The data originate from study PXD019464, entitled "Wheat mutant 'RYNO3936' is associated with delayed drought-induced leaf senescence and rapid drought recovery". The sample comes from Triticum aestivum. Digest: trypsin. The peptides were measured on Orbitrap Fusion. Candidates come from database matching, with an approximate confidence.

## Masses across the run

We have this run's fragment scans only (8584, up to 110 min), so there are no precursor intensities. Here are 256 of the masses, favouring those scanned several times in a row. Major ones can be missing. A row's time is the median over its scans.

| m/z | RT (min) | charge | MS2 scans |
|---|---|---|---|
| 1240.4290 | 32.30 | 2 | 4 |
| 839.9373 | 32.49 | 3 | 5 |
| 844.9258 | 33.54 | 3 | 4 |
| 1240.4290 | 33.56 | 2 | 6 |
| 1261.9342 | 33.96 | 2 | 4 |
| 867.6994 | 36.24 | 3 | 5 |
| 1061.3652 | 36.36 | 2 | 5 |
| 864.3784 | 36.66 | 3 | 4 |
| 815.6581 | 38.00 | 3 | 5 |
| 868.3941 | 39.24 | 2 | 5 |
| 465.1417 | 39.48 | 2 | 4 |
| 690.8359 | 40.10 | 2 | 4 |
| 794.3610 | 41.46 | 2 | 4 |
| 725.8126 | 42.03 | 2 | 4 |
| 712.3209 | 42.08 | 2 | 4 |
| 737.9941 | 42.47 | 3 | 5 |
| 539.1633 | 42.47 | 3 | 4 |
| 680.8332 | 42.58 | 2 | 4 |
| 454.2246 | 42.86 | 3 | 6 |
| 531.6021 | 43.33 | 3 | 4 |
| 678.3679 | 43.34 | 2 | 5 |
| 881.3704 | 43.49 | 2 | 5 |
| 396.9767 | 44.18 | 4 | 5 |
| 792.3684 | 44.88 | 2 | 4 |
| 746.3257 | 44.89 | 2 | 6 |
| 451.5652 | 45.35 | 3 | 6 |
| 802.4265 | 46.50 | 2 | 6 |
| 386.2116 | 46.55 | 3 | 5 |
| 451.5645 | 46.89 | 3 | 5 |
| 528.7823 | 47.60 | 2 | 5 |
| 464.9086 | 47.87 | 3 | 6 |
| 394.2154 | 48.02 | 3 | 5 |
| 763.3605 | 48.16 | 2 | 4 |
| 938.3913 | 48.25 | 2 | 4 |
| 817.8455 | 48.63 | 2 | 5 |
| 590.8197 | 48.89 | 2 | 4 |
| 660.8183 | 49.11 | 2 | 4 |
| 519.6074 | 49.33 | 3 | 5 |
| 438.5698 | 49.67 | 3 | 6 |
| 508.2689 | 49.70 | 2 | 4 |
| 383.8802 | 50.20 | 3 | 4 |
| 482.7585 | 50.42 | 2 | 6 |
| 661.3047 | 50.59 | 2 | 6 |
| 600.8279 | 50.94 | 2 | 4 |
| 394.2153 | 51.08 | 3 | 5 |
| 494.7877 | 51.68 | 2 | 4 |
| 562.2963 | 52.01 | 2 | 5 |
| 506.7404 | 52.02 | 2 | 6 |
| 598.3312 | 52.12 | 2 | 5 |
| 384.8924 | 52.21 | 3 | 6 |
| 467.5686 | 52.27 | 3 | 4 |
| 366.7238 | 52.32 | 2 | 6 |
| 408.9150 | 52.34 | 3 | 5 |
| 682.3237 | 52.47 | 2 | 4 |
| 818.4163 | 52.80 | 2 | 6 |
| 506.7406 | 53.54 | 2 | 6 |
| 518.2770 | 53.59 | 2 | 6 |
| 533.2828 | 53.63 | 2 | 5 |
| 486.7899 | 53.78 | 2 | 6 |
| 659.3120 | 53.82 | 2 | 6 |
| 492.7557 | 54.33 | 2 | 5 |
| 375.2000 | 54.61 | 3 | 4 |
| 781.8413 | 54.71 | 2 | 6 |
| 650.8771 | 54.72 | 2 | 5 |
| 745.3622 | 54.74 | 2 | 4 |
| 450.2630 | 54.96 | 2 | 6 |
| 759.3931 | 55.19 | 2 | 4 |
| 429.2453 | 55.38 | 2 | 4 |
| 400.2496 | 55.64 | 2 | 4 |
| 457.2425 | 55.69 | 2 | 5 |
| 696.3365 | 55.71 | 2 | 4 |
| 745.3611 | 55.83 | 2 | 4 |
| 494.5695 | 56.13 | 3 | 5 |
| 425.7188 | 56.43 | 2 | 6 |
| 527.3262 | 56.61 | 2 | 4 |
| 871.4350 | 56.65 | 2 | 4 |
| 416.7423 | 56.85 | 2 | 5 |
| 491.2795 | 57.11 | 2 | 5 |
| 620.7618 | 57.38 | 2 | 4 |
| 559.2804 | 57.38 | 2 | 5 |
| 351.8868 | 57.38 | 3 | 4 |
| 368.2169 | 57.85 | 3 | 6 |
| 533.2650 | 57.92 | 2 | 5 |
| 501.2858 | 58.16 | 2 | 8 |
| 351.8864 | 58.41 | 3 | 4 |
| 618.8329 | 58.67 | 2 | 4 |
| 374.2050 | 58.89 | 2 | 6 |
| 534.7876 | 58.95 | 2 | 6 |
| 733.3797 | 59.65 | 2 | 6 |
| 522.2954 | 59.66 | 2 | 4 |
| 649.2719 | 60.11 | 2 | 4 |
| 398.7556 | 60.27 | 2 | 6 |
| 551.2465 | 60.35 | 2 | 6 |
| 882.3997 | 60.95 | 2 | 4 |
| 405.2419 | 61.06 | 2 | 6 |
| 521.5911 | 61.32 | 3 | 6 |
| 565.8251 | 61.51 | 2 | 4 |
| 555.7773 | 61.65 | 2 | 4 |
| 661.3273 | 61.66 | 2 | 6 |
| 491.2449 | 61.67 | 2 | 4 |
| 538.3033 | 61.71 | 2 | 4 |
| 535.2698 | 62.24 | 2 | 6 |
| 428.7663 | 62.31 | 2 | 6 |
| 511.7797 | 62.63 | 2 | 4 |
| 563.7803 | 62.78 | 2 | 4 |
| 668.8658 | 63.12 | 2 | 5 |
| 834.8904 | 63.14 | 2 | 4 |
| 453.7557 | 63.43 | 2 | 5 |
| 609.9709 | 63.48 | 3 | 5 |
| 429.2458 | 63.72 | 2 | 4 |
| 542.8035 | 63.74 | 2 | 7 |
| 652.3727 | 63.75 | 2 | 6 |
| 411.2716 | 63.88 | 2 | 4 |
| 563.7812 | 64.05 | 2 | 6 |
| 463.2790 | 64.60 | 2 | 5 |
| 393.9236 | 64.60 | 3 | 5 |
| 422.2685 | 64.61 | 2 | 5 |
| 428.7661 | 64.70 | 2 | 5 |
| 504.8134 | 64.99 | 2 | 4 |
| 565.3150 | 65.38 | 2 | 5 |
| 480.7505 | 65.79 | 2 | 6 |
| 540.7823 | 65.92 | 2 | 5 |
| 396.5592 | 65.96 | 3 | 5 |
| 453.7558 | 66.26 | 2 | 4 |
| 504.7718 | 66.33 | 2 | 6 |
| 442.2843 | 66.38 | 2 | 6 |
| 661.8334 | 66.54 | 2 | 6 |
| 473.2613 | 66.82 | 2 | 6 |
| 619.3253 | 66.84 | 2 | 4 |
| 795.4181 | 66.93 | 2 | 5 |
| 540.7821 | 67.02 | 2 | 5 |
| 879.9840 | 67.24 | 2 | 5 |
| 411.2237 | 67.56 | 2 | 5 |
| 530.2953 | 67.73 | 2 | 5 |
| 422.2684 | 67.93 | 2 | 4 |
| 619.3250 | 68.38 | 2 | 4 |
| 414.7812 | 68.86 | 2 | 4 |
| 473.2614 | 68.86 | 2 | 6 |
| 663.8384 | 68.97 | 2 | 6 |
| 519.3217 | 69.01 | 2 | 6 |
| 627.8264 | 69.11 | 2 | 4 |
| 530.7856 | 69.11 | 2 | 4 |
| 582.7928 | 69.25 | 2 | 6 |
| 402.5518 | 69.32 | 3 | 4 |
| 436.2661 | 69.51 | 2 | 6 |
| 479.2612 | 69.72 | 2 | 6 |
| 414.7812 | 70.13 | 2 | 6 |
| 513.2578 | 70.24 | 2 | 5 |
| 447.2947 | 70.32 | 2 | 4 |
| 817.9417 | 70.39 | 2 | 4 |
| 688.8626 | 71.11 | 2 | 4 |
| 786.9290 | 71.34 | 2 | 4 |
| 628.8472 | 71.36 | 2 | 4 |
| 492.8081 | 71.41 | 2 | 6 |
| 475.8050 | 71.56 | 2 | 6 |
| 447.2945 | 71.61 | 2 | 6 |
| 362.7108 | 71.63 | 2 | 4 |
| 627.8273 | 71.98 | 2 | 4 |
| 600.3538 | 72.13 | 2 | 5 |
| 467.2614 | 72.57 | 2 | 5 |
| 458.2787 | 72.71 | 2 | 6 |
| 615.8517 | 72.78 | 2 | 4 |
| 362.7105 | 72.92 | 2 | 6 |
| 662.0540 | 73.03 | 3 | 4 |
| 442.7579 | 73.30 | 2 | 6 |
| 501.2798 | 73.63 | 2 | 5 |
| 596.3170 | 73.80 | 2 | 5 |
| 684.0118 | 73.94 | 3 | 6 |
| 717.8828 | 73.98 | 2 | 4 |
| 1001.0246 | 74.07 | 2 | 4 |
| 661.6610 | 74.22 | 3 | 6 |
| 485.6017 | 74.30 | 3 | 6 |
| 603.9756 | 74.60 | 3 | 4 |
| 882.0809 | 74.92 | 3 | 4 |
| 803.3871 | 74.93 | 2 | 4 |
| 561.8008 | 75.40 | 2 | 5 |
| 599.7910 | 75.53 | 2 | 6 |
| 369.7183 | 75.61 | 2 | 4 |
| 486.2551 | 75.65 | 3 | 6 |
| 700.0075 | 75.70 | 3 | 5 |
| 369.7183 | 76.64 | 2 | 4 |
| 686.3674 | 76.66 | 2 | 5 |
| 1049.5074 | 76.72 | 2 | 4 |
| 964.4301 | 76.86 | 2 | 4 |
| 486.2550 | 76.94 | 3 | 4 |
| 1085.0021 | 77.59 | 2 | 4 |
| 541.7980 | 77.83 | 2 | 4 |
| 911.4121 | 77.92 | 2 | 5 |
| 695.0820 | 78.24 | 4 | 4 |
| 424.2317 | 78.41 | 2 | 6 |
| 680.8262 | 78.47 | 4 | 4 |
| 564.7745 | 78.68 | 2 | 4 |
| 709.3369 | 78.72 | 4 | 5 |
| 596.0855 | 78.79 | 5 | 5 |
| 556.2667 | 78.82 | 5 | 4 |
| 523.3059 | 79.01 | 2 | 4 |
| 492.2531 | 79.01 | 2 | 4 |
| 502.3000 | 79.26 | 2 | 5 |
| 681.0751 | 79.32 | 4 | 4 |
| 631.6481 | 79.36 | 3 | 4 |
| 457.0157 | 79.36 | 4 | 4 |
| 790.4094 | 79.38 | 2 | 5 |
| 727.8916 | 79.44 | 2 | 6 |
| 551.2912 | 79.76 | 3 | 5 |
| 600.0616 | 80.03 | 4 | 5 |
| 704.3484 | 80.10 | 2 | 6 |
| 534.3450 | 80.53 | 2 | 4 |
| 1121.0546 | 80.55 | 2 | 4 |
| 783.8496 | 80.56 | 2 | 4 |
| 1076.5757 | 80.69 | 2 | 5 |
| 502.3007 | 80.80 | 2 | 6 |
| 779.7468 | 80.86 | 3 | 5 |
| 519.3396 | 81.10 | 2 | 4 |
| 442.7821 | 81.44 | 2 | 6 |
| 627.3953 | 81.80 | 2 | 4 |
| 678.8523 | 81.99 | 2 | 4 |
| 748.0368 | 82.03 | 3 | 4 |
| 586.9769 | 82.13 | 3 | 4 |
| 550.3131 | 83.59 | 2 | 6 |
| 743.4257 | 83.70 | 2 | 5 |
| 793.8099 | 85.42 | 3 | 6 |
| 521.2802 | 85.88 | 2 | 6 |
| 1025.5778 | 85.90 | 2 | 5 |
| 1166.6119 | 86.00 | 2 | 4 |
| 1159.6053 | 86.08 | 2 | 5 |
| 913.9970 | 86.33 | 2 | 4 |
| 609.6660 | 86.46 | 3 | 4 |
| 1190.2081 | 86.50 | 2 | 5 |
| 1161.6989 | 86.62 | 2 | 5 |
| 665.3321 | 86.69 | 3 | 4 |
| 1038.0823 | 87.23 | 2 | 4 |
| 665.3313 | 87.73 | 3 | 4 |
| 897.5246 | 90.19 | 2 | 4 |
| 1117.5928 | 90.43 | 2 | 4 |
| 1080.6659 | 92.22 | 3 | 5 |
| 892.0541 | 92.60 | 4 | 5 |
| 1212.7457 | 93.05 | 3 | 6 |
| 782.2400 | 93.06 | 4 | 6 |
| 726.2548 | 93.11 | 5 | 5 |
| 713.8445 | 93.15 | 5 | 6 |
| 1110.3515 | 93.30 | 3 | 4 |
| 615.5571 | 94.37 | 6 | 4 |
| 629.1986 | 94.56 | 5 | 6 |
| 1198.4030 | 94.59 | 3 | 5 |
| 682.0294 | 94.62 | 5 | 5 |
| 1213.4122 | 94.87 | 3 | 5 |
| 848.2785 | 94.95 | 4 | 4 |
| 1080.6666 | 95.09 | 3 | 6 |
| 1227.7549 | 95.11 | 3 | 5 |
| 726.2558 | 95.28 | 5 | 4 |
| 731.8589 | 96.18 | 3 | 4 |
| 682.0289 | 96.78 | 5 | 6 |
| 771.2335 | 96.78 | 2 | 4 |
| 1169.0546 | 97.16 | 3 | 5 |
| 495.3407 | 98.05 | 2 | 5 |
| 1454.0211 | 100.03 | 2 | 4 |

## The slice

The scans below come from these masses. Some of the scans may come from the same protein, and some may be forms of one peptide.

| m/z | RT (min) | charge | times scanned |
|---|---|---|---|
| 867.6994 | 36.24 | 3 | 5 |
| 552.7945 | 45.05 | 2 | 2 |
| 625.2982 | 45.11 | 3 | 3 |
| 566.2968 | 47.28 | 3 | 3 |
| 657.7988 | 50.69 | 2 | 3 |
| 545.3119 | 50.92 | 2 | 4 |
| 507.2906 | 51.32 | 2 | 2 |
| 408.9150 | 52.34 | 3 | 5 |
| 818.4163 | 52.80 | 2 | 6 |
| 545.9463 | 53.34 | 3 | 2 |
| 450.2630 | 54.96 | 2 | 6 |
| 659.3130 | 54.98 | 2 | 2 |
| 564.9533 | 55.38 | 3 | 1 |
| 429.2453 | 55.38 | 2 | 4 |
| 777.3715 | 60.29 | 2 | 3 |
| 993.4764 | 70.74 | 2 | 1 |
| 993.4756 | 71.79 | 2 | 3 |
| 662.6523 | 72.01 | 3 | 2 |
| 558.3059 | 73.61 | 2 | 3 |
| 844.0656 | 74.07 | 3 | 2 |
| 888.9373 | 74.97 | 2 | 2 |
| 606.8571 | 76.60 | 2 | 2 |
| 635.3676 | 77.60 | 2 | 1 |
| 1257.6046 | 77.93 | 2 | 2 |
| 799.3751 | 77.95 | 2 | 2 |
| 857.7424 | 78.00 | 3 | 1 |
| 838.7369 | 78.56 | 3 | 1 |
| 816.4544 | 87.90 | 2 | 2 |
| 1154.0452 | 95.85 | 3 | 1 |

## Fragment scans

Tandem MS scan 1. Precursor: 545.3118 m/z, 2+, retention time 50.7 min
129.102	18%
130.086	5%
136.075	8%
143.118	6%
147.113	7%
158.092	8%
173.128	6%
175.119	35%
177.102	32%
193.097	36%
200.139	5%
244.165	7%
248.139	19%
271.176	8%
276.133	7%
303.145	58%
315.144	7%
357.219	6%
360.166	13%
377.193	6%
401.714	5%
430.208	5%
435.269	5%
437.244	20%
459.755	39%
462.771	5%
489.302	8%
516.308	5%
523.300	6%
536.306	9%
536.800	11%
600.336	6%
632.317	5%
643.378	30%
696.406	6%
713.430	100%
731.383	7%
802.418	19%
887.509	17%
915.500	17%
Best match: no reliable match

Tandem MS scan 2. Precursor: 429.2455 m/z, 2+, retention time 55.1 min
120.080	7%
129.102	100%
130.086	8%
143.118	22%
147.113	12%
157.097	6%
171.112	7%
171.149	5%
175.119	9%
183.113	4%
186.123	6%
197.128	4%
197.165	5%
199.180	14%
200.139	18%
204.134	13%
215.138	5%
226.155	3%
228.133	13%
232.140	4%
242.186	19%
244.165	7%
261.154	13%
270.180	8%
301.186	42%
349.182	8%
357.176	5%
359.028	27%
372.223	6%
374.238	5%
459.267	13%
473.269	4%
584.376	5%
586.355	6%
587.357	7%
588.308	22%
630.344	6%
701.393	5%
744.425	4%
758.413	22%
Best match: VGIENIGR
ID confidence: firm
Other contenders: nothing close
Marked peaks: 129.102 a2, 143.118 GI-CO internal, 157.097 b2, 171.112 GI internal, 175.119 y1, 200.139 NI-CO internal, 228.133 NI internal, 232.140 y2, 242.186 a3, 270.180 b3, 357.176 IEN internal, 459.267 y4, 588.308 y5, 701.393 y6, 758.413 y7

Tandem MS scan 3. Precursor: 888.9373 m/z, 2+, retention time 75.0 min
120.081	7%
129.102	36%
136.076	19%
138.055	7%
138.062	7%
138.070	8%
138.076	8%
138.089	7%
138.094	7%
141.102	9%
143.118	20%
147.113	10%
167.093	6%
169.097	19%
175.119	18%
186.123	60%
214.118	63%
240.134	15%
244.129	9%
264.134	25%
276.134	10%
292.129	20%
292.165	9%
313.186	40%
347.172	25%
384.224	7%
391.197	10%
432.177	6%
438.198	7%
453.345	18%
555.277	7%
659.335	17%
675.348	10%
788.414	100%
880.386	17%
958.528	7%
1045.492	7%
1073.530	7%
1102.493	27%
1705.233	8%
Best match: NVVFDEDAVPSGVDVSK
ID confidence: good
Other contenders: nothing close
Marked peaks: 120.081 immonium F, 129.102 y1-H2O, 147.113 y1, 186.123 a2, 214.118 b2, 244.129 SGV internal, 313.186 b3, 555.277 PSGVDV internal, 788.414 y8, 958.528 y10

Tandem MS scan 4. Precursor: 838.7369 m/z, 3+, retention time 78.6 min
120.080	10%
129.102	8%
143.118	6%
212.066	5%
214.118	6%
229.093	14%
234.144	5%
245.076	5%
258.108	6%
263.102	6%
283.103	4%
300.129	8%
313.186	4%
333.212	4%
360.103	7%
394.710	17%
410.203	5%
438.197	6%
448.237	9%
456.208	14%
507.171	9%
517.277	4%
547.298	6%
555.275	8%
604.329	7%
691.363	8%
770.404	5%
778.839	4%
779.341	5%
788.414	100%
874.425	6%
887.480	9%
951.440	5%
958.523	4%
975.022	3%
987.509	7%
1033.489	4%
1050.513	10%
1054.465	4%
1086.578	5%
Against scan 3, the neutral mass is about 737.33 Da heavier. Recurring here: scan 3's y8 and y10. Shifted by that mass: that scan's b2 to 951.440 (b9 here), b3 to 1050.513 (b10 here).
Best match: NNAGFPHNVVFDEDAVPSGVDVSK
ID confidence: firm
Other contenders: nothing close
Marked peaks: 120.080 immonium F, 129.102 y1-H2O, 212.066 b2-NH3, 214.118 NV internal, 229.093 b2, 234.144 y2, 245.076 DE internal, 263.102 FD internal, 283.103 b3-NH3, 300.129 b3, 313.186 NVV internal, 333.212 y3, 360.103 DED internal, 394.710 y8 2+, 448.237 y4, 456.208 PSGVD internal, 507.171 FDED internal, 547.298 PHNVV internal, 555.275 PSGVDV internal, 604.329 y6, 691.363 y7, 770.404 y8-H2O, 778.839 b14 2+, 779.341 b14 2+ isotope, 788.414 y8, 887.480 y9, 951.440 b9, 958.523 y10, 1033.489 b10-NH3, 1050.513 b10

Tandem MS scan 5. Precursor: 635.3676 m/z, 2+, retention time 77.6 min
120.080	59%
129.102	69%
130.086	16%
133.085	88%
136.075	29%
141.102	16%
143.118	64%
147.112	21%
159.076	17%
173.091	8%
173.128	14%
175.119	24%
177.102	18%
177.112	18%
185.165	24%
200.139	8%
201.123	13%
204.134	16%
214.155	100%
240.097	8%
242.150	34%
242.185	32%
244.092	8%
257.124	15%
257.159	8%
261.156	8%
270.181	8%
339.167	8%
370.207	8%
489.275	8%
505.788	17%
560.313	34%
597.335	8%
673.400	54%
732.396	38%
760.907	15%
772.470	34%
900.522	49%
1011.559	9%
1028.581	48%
Best match: [+57.0215]-ALQQVLANSLR
ID confidence: tentative
Other contenders: nothing close
Marked peaks: 175.119 y1, 214.155 a2, 242.150 b2, 370.207 b3, 489.275 y4, 505.788 y9-H2O 2+, 560.313 y5, 597.335 b5, 673.400 y6, 772.470 y7, 900.522 y8, 1011.559 y9-NH3, 1028.581 y9

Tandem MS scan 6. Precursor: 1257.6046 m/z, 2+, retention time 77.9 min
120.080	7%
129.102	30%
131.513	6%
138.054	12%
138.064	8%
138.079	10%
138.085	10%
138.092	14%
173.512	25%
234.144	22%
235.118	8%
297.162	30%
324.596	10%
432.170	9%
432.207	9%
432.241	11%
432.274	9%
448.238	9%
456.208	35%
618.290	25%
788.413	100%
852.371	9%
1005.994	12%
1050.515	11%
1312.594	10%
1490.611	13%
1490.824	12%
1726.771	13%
The same neutral mass as scan 4, at another charge. Shared peaks include that scan's b10, y2, y4 and y8.
Best match: NNAGFPHNVVFDEDAVPSGVDVSK
ID confidence: good
Other contenders: nothing close
Marked peaks: 120.080 immonium F, 129.102 y1-H2O, 234.144 y2, 235.118 PH internal, 448.238 y4, 456.208 PSGVD internal, 788.413 y8, 852.371 b8, 1005.994 y19 2+, 1050.515 b10, 1312.594 b12, 1726.771 b16

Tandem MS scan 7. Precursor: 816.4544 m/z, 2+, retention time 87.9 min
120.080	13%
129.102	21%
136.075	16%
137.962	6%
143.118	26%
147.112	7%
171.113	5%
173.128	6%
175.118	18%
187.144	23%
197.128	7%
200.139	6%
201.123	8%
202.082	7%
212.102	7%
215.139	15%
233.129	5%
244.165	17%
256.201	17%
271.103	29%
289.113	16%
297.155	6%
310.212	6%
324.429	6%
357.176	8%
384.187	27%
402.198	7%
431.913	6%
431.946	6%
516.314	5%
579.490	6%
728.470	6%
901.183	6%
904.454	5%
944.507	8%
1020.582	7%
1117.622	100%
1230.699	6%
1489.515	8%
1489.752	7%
Best match: SNSLLPYELVEIVR
ID confidence: firm
Other contenders: nothing close
Marked peaks: 136.075 immonium Y, 173.128 SL-CO internal, 175.118 y1, 201.123 SL internal, 202.082 b2, 271.103 b3-H2O, 289.113 b3, 384.187 b4-H2O, 402.198 b4, 516.314 y4, 728.470 y6, 1020.582 y8, 1117.622 y9, 1230.699 y10

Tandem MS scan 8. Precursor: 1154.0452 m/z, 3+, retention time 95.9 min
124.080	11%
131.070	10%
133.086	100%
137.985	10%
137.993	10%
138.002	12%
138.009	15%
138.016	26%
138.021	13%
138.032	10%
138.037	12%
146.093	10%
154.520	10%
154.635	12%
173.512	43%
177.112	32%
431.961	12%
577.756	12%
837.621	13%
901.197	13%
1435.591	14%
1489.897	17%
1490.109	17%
Best match: no confident match

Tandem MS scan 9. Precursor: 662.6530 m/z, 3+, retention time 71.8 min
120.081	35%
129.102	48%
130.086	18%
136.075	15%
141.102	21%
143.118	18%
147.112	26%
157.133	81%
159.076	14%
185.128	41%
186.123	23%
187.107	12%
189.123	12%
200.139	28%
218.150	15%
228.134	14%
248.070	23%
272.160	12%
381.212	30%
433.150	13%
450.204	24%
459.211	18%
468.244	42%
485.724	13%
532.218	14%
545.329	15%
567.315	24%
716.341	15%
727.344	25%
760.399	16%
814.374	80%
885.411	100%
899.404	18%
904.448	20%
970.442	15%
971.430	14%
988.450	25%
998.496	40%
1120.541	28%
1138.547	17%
Best match: AISC[+57.0215]GQVNSALASC[+57.0215]VSYAK
ID confidence: firm
Other contenders: nothing close
Marked peaks: 129.102 y1-H2O, 130.086 y1-NH3, 136.075 immonium Y, 147.112 y1, 157.133 a2, 159.076 SA internal, 185.128 b2, 187.107 VS internal, 200.139 y2-H2O, 218.150 y2, 228.134 QV internal, 248.070 SC[+57.0215] internal, 272.160 b3, 381.212 y3, 433.150 SC[+57.0215]GQ internal, 468.244 y4, 567.315 y5, 716.341 b7, 727.344 y6, 814.374 y7, 885.411 y8, 899.404 b9-H2O, 970.442 b10-H2O, 971.430 b10-NH3, 988.450 b10, 998.496 y9, 1138.547 y11-H2O

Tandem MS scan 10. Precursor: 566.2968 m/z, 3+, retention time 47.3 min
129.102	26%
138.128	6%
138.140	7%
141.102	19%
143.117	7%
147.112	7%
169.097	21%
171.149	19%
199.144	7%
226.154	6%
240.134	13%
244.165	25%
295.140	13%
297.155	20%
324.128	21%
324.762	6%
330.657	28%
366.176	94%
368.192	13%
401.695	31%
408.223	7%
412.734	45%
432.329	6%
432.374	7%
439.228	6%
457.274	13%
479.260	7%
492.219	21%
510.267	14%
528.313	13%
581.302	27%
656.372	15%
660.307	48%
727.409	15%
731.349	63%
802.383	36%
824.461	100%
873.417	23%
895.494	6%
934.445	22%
Best match: DHAPAPAAAAPAQAAAAPK
ID confidence: firm
Other contenders: nothing close
Marked peaks: 129.102 y1-H2O, 141.102 AP-CO internal, 147.112 y1, 169.097 AP internal, 226.154 y2-H2O, 240.134 APA internal, 244.165 y2, 295.140 b6 2+, 297.155 PAQ internal, 324.128 b3, 330.657 b7 2+, 366.176 b8 2+, 368.192 APAQ internal, 401.695 b9 2+, 408.223 PAPAA internal, 412.734 y9 2+, 439.228 PAQAA internal, 457.274 y5, 479.260 PAPAAA internal, 492.219 b5, 510.267 PAQAAA internal, 528.313 y6, 656.372 y7, 660.307 b7, 727.409 y8, 731.349 b8, 802.383 b9, 824.461 y9, 873.417 b10, 895.494 y10

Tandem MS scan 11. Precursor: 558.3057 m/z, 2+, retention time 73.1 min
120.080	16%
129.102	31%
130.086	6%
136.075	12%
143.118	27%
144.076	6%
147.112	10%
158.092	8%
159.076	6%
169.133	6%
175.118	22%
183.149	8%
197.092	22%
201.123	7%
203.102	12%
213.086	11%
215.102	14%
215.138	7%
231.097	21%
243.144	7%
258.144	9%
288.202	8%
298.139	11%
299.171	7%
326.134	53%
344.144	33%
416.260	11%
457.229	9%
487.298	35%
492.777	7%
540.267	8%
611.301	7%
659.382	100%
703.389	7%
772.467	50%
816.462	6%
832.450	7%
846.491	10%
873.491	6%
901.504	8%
Best match: [+42.0106]-ATELTAAQLR
ID confidence: firm
Other contenders: nothing close
Marked peaks: 158.092 y1-NH3, 175.118 y1, 197.092 b2-H2O, 203.102 TE-CO internal, 213.086 TE-H2O internal, 215.102 b2, 215.138 LT internal, 231.097 TE internal, 288.202 y2, 326.134 b3-H2O, 344.144 b3, 416.260 y3, 457.229 b4, 487.298 y4, 492.777 y9-H2O 2+, 540.267 b5-H2O, 611.301 b6-H2O, 659.382 y6, 772.467 y7, 901.504 y8

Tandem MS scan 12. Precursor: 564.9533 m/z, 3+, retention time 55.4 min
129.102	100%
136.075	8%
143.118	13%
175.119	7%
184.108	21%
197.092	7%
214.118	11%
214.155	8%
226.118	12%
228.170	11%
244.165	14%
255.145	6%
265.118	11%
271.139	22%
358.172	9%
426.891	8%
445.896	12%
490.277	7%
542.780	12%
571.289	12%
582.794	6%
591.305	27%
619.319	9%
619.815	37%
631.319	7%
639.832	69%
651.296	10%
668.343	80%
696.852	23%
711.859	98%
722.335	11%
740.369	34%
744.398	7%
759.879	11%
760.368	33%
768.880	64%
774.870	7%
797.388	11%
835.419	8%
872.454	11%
Best match: [+57.0215]-VNSGPPPPRDEFAPR
ID confidence: tentative
Other contenders: nothing close
Marked peaks: 129.102 a1, 175.119 y1, 255.145 y2-NH3, 271.139 b2, 358.172 b3, 445.896 y12 3+, 490.277 y4, 542.780 y9 2+, 582.794 y10-NH3 2+, 591.305 y10 2+, 619.319 y5, 631.319 y11-NH3 2+, 639.832 y11 2+, 668.343 y12 2+, 711.859 y13 2+, 760.368 y14-NH3 2+, 768.880 y14 2+

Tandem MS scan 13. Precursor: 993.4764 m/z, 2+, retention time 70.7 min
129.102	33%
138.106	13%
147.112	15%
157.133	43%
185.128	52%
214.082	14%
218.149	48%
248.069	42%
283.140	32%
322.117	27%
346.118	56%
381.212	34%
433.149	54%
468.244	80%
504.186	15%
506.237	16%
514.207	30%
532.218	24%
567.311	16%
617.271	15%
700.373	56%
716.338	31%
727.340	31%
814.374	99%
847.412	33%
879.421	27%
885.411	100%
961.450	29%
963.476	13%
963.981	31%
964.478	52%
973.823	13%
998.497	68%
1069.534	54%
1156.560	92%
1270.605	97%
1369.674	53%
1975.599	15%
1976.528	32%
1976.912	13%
The same neutral mass as scan 9, in a different charge state. Recurring here: that scan's y2, y3, y4, y5, y6, y7, y8 and y9.
Best match: AISC[+57.0215]GQVNSALASC[+57.0215]VSYAK
ID confidence: firm
Other contenders: nothing close
Marked peaks: 129.102 y1-H2O, 147.112 y1, 157.133 a2, 185.128 b2, 218.149 y2, 248.069 SC[+57.0215] internal, 346.118 C[+57.0215]GQ internal, 381.212 y3, 433.149 SC[+57.0215]GQ internal, 468.244 y4, 567.311 y5, 617.271 b6, 716.338 b7, 727.340 y6, 814.374 y7, 885.411 y8, 998.497 y9, 1069.534 y10, 1156.560 y11, 1270.605 y12, 1369.674 y13

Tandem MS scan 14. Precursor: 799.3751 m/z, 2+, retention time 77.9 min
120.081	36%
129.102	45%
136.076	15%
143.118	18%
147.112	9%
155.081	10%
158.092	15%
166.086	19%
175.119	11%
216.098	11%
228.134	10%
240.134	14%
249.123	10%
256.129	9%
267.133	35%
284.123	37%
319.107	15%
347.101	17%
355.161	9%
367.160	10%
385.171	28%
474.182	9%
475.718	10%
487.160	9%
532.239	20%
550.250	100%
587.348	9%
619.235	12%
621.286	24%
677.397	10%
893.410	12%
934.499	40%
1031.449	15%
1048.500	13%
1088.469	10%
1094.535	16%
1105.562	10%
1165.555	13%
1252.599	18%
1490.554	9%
Best match: ISQEEYLNAPGETF
ID confidence: fair
Other contenders: nothing close
Marked peaks: 120.081 immonium F, 136.076 immonium Y, 166.086 y1, 249.123 y2-H2O, 267.133 y2, 284.123 PGE internal, 355.161 APGE internal, 385.171 PGET internal, 474.182 SQEE internal, 532.239 y5-H2O, 550.250 y5, 621.286 y6, 1048.500 b9

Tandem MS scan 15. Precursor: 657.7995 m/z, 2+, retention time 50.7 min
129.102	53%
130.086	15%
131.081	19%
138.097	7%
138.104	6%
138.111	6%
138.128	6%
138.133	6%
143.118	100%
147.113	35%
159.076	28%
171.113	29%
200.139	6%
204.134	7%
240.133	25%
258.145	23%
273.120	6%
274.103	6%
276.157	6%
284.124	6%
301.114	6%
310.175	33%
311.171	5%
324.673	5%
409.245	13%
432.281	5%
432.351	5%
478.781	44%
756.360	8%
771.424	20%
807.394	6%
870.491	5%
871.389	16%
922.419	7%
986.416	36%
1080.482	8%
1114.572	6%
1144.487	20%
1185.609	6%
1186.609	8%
Best match: GISADDM[+15.9949]EAVYK
ID confidence: firm
Other contenders: nothing close
Marked peaks: 129.102 y1-H2O, 130.086 y1-NH3, 131.081 SA-CO internal, 143.118 a2, 147.113 y1, 159.076 SA internal, 171.113 b2, 240.133 b3-H2O, 258.145 b3, 274.103 SAD internal, 310.175 y2, 311.171 b4-H2O, 409.245 y3, 756.360 y6, 807.394 y7-CH4SO, 871.389 y7, 922.419 y8-CH4SO, 986.416 y8, 1080.482 y10-CH4SO, 1144.487 y10

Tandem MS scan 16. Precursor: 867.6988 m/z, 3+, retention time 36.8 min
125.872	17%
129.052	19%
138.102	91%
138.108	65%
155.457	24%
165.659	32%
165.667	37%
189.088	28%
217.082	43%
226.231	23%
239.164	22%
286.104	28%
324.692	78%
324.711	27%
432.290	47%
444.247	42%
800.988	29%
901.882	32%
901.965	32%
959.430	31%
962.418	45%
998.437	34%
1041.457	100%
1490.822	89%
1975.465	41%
Best match: TDSSESASSESESTEKPSESDAPEK
ID confidence: tentative
Other contenders: nothing close
Marked peaks: 189.088 a2, 217.082 b2, 286.104 b3-H2O, 444.247 y4, 959.430 y9, 962.418 y18 2+, 1041.457 y20 2+

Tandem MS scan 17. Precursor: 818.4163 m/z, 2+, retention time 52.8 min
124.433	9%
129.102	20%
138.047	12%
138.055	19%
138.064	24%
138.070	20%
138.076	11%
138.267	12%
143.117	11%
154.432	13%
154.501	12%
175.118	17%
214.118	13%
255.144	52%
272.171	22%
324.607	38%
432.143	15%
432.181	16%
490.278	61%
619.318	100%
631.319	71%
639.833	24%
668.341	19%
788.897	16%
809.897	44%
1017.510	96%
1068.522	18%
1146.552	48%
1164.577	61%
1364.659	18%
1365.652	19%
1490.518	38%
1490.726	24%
Best match: VNSGPPPPRDEFAPR
ID confidence: firm
Other contenders: nothing close
Marked peaks: 175.118 y1, 214.118 b2, 255.144 y2-NH3, 272.171 y2, 490.278 y4, 619.318 y5, 631.319 b7-H2O, 639.833 y11 2+, 668.341 y12 2+, 809.897 precursor-NH3 2+, 1017.510 b10, 1146.552 b11, 1164.577 y10-NH3, 1364.659 b13, 1365.652 b13 isotope

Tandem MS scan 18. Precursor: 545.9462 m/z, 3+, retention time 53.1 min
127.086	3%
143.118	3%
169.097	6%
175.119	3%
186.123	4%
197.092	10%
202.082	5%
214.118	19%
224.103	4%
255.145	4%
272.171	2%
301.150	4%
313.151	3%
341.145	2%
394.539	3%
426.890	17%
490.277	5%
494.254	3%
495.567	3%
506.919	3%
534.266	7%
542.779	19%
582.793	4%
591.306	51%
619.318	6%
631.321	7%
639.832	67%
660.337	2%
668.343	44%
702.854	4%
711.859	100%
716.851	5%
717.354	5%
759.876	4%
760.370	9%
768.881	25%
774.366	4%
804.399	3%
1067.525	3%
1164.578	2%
The same neutral mass as scan 17, in a different charge state and at about the same time. Recurring here: scan 17's b2, y1, y2, y4, y5, y11 2+ and y12 2+.
Best match: VNSGPPPPRDEFAPR
ID confidence: firm
Other contenders: nothing close
Marked peaks: 169.097 AP internal, 175.119 y1, 186.123 a2, 197.092 b2-NH3, 202.082 NS internal, 214.118 b2, 255.145 y2-NH3, 272.171 y2, 301.150 b3, 341.145 b4-NH3, 490.277 y4, 494.254 y8 2+, 534.266 b6-H2O, 542.779 y9 2+, 582.793 y10-NH3 2+, 591.306 y10 2+, 619.318 y5, 631.321 b7-H2O, 639.832 y11 2+, 668.343 y12 2+, 702.854 y13-H2O 2+, 711.859 y13 2+, 759.876 y14-H2O 2+, 760.370 y14-NH3 2+, 768.881 y14 2+, 1067.525 y9-NH3, 1164.578 y10-NH3

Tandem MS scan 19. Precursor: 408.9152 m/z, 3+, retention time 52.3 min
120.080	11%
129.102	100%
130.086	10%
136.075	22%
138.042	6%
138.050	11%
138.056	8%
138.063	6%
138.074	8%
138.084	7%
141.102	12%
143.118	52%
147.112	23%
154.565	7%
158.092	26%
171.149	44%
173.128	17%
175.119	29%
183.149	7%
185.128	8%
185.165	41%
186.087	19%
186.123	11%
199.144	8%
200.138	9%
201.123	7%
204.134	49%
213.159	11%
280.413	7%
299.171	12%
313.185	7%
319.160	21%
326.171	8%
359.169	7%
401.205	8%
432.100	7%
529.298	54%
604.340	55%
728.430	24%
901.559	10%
Best match: VVNALAKPIDGK
ID confidence: firm
Other contenders: nothing close
Marked peaks: 129.102 y1-H2O, 130.086 y1-NH3, 147.112 y1, 171.149 a2, 186.123 y2-H2O, 199.144 b2, 204.134 y2, 299.171 NAL internal, 313.185 b3, 319.160 y3, 326.171 PID internal, 529.298 y5, 728.430 y7

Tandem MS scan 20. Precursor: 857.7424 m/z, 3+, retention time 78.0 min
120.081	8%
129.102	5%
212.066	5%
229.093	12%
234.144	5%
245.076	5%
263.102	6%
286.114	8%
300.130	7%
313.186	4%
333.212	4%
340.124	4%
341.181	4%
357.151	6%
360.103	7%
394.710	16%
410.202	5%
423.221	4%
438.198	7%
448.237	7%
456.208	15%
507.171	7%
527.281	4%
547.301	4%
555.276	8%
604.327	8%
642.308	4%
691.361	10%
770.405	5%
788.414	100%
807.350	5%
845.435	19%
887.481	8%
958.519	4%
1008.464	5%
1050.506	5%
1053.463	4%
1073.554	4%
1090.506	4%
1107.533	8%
Relative to scan 6, this peptide measures about 57.01 Da heavier. Shared peaks include that scan's y2, y4 and y8. Moved by the same mass: that scan's b10 to 1107.533.
Best match: NNAGFPH[+57.0215]NVVFDEDAVPSGVDVSK
ID confidence: tentative
Other contenders: nothing close
Marked peaks: 120.081 immonium F, 129.102 y1-H2O, 212.066 b2-NH3, 229.093 b2, 234.144 y2, 245.076 DE internal, 263.102 FD internal, 300.130 b3, 313.186 NVV internal, 333.212 y3, 340.124 b4-NH3, 341.181 VPSG internal, 357.151 b4, 360.103 DED internal, 394.710 y8 2+, 448.237 y4, 456.208 PSGVD internal, 507.171 FDED internal, 555.276 PSGVDV internal, 604.327 y6, 691.361 y7, 770.405 y8-H2O, 788.414 y8, 807.350 b14 2+, 887.481 y9, 958.519 y10, 1008.464 b9, 1073.554 y11, 1090.506 b10-NH3, 1107.533 b10

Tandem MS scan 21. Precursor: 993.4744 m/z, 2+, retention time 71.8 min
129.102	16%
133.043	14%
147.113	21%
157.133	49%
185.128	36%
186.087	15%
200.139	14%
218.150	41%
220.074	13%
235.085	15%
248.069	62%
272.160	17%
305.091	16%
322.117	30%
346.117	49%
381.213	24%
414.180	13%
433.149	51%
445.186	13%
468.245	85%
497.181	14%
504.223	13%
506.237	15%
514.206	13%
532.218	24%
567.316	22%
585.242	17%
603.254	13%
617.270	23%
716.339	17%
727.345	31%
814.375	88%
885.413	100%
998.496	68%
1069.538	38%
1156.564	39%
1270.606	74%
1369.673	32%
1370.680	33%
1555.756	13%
The same neutral mass as scan 9, in a different charge state and at about the same time. The peaks in common include scan 9's y2, y3, y4, y5, y6, y7, y8 and y9.
Best match: AISC[+57.0215]GQVNSALASC[+57.0215]VSYAK
ID confidence: firm
Other contenders: nothing close
Marked peaks: 129.102 y1-H2O, 133.043 immonium C(cam), 147.113 y1, 157.133 a2, 185.128 b2, 186.087 GQ internal, 200.139 y2-H2O, 218.150 y2, 220.074 SC[+57.0215]-CO internal, 248.069 SC[+57.0215] internal, 272.160 b3, 305.091 SC[+57.0215]G internal, 346.117 C[+57.0215]GQ internal, 381.213 y3, 414.180 b4-H2O, 433.149 SC[+57.0215]GQ internal, 445.186 C[+57.0215]GQV internal, 468.245 y4, 567.316 y5, 617.270 b6, 716.339 b7, 727.345 y6, 814.375 y7, 885.413 y8, 998.496 y9, 1069.538 y10, 1156.564 y11, 1270.606 y12, 1369.673 y13, 1370.680 y13 isotope

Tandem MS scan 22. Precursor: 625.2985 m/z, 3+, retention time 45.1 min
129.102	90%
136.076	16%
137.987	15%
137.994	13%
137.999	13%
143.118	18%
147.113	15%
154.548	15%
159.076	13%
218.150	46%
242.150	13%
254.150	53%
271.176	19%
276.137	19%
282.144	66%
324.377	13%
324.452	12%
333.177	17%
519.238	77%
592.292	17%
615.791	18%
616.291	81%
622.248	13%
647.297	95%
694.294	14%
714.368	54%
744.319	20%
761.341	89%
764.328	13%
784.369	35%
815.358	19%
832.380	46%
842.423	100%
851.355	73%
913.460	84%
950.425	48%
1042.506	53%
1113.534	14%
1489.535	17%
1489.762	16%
Best match: KLEEVDAGAEANGAGEDAK
ID confidence: firm
Other contenders: nothing close
Marked peaks: 129.102 y1-H2O, 147.113 y1, 218.150 y2, 333.177 y3, 519.238 y5, 647.297 y7, 714.368 b6, 744.319 y8-NH3, 761.341 y8, 815.358 y9-NH3, 832.380 y9, 842.423 b8, 913.460 b9, 1042.506 b10, 1113.534 b11

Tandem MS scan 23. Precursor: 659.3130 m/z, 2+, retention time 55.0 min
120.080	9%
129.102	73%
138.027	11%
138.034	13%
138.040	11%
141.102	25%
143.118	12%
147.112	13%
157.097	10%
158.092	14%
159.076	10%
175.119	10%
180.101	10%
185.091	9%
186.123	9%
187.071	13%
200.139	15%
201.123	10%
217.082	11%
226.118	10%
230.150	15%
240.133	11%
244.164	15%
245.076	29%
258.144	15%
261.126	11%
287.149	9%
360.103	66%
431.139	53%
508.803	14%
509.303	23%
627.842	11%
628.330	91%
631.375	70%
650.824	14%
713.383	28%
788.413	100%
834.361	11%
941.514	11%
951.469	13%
Best match: DEDAVPSGVDVSK
ID confidence: fair
Other contenders: nothing close
Marked peaks: 129.102 y1-H2O, 147.112 y1, 217.082 a2, 245.076 b2, 360.103 b3, 431.139 b4, 788.413 y8

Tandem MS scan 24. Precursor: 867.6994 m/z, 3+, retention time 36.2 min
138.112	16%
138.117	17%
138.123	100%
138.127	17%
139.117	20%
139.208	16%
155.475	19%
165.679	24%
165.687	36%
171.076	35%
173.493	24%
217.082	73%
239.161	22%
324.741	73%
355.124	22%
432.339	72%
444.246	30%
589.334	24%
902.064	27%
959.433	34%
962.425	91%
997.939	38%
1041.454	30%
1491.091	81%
Best match: TDSSESASSESESTEKPSESDAPEK
ID confidence: good
Other contenders: nothing close
Marked peaks: 217.082 b2, 444.246 y4, 959.433 y9, 962.425 y18 2+, 997.939 y19 2+, 1041.454 y20 2+

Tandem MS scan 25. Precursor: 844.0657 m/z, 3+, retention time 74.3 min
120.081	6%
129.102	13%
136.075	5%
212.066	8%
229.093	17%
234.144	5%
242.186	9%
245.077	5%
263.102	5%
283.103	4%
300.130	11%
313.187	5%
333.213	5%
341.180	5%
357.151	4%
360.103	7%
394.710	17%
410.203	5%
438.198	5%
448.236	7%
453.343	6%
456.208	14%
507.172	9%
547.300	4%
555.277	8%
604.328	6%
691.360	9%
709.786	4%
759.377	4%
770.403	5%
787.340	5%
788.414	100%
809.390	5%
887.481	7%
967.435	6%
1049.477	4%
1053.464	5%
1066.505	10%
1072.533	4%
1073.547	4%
Relative to scan 3, this peptide measures about 753.32 Da heavier. Recurring here: scan 3's y8. Shifted by that mass: that scan's b2 to 967.435 (b9 here), b3 to 1066.505 (b10 here).
Best match: NNAGYPHNVVFDEDAVPSGVDVSK
ID confidence: firm
Other contenders: nothing close
Marked peaks: 120.081 immonium F, 129.102 y1-H2O, 136.075 immonium Y, 212.066 b2-NH3, 229.093 b2, 234.144 y2, 245.077 DE internal, 263.102 FD internal, 283.103 b3-NH3, 300.130 b3, 313.187 NVV internal, 333.213 y3, 341.180 VPSG internal, 357.151 b4, 360.103 DED internal, 394.710 y8 2+, 448.236 y4, 456.208 PSGVD internal, 507.172 FDED internal, 547.300 PHNVV internal, 555.277 PSGVDV internal, 604.328 y6, 691.360 y7, 770.403 y8-H2O, 788.414 y8, 887.481 y9, 967.435 b9, 1049.477 b10-NH3, 1066.505 b10, 1073.547 y11

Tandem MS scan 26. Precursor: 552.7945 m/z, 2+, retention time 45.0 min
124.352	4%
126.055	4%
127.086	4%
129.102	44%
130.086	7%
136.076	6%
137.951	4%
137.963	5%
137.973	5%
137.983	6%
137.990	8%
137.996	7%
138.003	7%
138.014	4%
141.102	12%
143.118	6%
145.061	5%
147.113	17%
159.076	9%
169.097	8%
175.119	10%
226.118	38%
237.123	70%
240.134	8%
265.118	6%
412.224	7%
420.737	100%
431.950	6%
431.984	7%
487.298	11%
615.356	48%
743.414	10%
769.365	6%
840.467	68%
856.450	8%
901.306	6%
Best match: TYPQQAGAIR
ID confidence: firm
Other contenders: nothing close
Marked peaks: 136.076 immonium Y, 175.119 y1, 226.118 PQ internal, 237.123 a2, 265.118 b2, 412.224 y8-NH3 2+, 420.737 y8 2+, 487.298 y5, 615.356 y6, 743.414 y7, 840.467 y8

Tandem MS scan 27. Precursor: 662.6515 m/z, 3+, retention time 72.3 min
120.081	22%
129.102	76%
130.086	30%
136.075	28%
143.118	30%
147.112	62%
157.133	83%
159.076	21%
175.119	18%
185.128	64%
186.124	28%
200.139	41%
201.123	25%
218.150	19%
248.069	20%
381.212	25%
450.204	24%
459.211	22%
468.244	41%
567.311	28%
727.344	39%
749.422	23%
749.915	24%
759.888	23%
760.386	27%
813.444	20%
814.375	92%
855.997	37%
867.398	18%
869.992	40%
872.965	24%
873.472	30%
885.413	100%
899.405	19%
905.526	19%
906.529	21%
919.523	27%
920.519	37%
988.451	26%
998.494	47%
Same neutral mass as scan 21, at another charge and at about the same time. Shared peaks include scan 21's y2, y3, y4, y5, y6, y7, y8 and y9.
Best match: AISC[+57.0215]GQVNSALASC[+57.0215]VSYAK
ID confidence: firm
Other contenders: nothing close
Marked peaks: 129.102 y1-H2O, 130.086 y1-NH3, 136.075 immonium Y, 147.112 y1, 157.133 a2, 159.076 SA internal, 185.128 b2, 200.139 y2-H2O, 201.123 y2-NH3, 218.150 y2, 248.069 SC[+57.0215] internal, 381.212 y3, 468.244 y4, 567.311 y5, 727.344 y6, 814.375 y7, 867.398 y8-H2O, 885.413 y8, 899.405 b9-H2O, 988.451 b10, 998.494 y9

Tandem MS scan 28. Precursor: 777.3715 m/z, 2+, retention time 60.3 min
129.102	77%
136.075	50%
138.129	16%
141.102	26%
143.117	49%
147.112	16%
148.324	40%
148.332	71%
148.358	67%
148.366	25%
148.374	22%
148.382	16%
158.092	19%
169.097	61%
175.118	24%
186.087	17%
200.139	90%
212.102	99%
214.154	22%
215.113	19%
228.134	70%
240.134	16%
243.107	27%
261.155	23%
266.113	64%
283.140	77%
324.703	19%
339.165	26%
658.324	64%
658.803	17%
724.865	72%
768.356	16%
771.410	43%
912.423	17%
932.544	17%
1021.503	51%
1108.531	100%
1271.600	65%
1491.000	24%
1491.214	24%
Best match: NPAYSSYINSPNAR
ID confidence: firm
Other contenders: nothing close
Marked peaks: 136.075 immonium Y, 141.102 PA-CO internal, 158.092 y1-NH3, 169.097 PA internal, 175.118 y1, 186.087 NA internal, 200.139 IN-CO internal, 212.102 b2, 228.134 IN internal, 266.113 b3-NH3, 283.140 b3, 658.324 y6, 768.356 precursor-H2O 2+, 771.410 y7, 1021.503 y9, 1108.531 y10, 1271.600 y11

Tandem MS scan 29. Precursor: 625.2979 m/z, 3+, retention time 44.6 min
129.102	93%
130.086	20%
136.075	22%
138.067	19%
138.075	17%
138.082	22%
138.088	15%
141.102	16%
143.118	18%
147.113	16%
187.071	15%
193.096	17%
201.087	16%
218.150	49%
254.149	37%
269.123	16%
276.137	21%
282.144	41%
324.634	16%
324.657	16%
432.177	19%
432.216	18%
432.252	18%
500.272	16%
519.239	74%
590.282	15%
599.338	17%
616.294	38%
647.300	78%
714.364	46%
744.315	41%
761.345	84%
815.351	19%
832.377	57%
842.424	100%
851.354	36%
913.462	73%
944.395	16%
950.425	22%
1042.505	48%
The same precursor as scan 22. Recurring here: scan 22's b9, b10, y1, y2, y5, y7, y8 and y9.
Best match: KLEEVDAGAEANGAGEDAK
ID confidence: firm
Other contenders: nothing close
Marked peaks: 129.102 y1-H2O, 130.086 y1-NH3, 147.113 y1, 187.071 DA internal, 201.087 AE internal, 218.150 y2, 500.272 b4, 519.239 y5, 590.282 y6, 599.338 b5, 647.300 y7, 714.364 b6, 744.315 y8-NH3, 761.345 y8, 815.351 y9-NH3, 832.377 y9, 842.424 b8, 913.462 b9, 944.395 y10-NH3, 1042.505 b10

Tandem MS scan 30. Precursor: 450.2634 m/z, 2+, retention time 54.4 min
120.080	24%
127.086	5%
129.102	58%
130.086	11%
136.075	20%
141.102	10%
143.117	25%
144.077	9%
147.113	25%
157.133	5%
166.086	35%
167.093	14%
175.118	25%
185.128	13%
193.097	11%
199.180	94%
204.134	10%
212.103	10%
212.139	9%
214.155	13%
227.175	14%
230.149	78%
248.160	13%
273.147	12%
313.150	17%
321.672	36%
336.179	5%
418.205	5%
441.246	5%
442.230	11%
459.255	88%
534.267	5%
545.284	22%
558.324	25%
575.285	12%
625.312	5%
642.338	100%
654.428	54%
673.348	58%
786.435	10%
Best match: LIDVPNTK
ID confidence: firm
Other contenders: nothing close
Marked peaks: 129.102 y1-H2O, 130.086 y1-NH3, 147.113 y1, 199.180 a2, 212.103 PN internal, 227.175 b2, 230.149 y2-H2O, 248.160 y2, 313.150 PNT internal, 441.246 y4-H2O, 442.230 y4-NH3, 459.255 y4, 558.324 y5, 673.348 y6, 786.435 y7

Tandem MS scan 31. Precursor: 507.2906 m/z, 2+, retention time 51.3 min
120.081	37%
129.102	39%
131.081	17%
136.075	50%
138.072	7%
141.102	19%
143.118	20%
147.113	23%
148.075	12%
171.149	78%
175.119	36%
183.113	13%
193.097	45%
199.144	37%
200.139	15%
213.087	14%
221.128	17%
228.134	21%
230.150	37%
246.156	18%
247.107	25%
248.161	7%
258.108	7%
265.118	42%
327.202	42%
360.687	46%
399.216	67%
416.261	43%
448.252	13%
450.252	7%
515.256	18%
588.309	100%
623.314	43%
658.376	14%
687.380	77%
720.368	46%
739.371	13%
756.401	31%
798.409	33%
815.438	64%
Best match: VVQVGDGIAR
ID confidence: firm
Other contenders: nothing close
Marked peaks: 171.149 a2, 175.119 y1, 199.144 b2, 200.139 VQ-CO internal, 228.134 VQ internal, 246.156 y2, 327.202 b3, 399.216 y8-H2O 2+, 416.261 y4, 588.309 y6, 687.380 y7, 798.409 y8-NH3, 815.438 y8

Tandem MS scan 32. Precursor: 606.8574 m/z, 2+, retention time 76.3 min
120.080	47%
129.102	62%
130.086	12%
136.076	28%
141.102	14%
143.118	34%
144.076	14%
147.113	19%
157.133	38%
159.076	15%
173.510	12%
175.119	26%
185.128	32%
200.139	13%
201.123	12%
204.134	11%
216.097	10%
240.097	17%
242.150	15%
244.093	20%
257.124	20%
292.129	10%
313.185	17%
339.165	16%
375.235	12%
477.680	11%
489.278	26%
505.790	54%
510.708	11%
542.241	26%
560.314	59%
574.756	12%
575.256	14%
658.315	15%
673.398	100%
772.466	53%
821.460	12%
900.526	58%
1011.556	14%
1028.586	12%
Best match: ALQQVLANSLR
ID confidence: firm
Other contenders: nothing close
Marked peaks: 157.133 a2, 175.119 y1, 185.128 b2, 201.123 SL internal, 242.150 LQ internal, 257.124 QQ internal, 313.185 b3, 375.235 y3, 489.278 y4, 505.790 y9-H2O 2+, 560.314 y5, 673.398 y6, 772.466 y7, 900.526 y8, 1011.556 y9-NH3, 1028.586 y9

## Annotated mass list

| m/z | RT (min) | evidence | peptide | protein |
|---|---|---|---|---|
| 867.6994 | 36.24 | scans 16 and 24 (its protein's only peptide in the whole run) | TDSSESASSESESTEKPSESDAPEK | Heat shock 70 kDa protein 17 (A0A9R1IAH4) (rests on one peptide) |
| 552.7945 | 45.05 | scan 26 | TYPQQAGAIR | Eukaryotic translation initiation factor 5A (A0A3B6AYN5) |
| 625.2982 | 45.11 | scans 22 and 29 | KLEEVDAGAEANGAGEDAK | K Homology domain-containing protein (A0A3B6SEK1) |
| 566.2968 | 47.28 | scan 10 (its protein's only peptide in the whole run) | DHAPAPAAAAPAQAAAAPK | Ribosomal protein L19 (A0A1D5TPB6) (rests on one peptide) |
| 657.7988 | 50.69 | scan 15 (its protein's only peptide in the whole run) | GISADDM[+15.9949]EAVYK | Large ribosomal subunit protein uL18 C-terminal eukaryotes domain-containing protein (A0A9R1HZM9) (rests on one peptide) |
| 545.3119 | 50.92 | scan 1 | unknown | - |
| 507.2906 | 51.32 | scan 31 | VVQVGDGIAR | atpA |
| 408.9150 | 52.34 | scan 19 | VVNALAKPIDGK | atpA |
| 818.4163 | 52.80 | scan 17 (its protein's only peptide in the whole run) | VNSGPPPPRDEFAPR | RRM domain-containing protein (A0A9R1EQF7) (rests on one peptide) |
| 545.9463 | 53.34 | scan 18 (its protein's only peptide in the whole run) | VNSGPPPPRDEFAPR | RRM domain-containing protein (A0A9R1EQF7) (rests on one peptide) |
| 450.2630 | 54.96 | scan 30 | LIDVPNTK | K Homology domain-containing protein (A0A3B6SEK1) |
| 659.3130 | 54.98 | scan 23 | DEDAVPSGVDVSK (uncertain) | Plastocyanin (A0A9R1LPD6), if the peptide is right |
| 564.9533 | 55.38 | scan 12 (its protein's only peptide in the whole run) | [+57.0215]-VNSGPPPPRDEFAPR (uncertain) | RRM domain-containing protein (A0A9R1EQF7), if the peptide is right (rests on one peptide) |
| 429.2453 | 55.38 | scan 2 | VGIENIGR | atpA |
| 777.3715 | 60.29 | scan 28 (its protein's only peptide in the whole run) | NPAYSSYINSPNAR | Bifunctional inhibitor/plant lipid transfer protein/seed storage helical domain-containing protein (A0A9R1DCH8) (rests on one peptide) |
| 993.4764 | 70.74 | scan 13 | AISC[+57.0215]GQVNSALASC[+57.0215]VSYAK | Non-specific lipid-transfer protein (A0A3B6GKQ2) |
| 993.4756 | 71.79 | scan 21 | AISC[+57.0215]GQVNSALASC[+57.0215]VSYAK | Non-specific lipid-transfer protein (A0A3B6GKQ2) |
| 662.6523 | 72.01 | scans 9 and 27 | AISC[+57.0215]GQVNSALASC[+57.0215]VSYAK | Non-specific lipid-transfer protein (A0A3B6GKQ2) |
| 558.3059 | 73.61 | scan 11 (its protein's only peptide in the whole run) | [+42.0106]-ATELTAAQLR | Cytochrome b5 heme-binding domain-containing protein (A0A9R1MW61) (rests on one peptide) |
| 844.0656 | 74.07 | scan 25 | NNAGYPHNVVFDEDAVPSGVDVSK | Plastocyanin (A0A9R1LPD6) |
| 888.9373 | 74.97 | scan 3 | NVVFDEDAVPSGVDVSK | Plastocyanin (A0A9R1LPD6) |
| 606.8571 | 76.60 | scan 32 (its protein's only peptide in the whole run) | ALQQVLANSLR | ACT domain-containing protein ACR (A0A9R1M6K9) (rests on one peptide) |
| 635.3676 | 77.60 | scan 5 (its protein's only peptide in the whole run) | [+57.0215]-ALQQVLANSLR (uncertain) | ACT domain-containing protein ACR (A0A9R1M6K9), if the peptide is right (rests on one peptide) |
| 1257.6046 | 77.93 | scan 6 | NNAGFPHNVVFDEDAVPSGVDVSK | a variant or close relative of Plastocyanin (A0A9R1LPD6) |
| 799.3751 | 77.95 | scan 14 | ISQEEYLNAPGETF (uncertain) | Plastocyanin (A0A9R1LPD6), if the peptide is right |
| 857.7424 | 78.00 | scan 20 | NNAGFPH[+57.0215]NVVFDEDAVPSGVDVSK (uncertain) | a variant or close relative of Plastocyanin (A0A9R1LPD6), if the peptide is right |
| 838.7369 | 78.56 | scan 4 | NNAGFPHNVVFDEDAVPSGVDVSK | a variant or close relative of Plastocyanin (A0A9R1LPD6) |
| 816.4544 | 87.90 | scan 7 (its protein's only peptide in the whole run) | SNSLLPYELVEIVR | TaMDC1 (rests on one peptide) |
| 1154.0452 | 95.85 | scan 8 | unknown | - |

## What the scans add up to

- Scans 2, 19 and 31: 3 peptides of ATP synthase subunit alpha, chloroplastic (atpA, P12112). These scans cover residues 24-41 and 108-119 of its 504 residues.
- Scans 3, 4, 6 and 25: 3 peptides of Plastocyanin (CFC21_094933, A0A9R1LPD6) or of its close relatives. Scans 14, 20 and 23 may belong here too.
- Scans 22, 29 and 30: 2 peptides of K Homology domain-containing protein (LOC123158361, A0A3B6SEK1). These scans cover residues 60-78 and 157-164 of its 687 residues.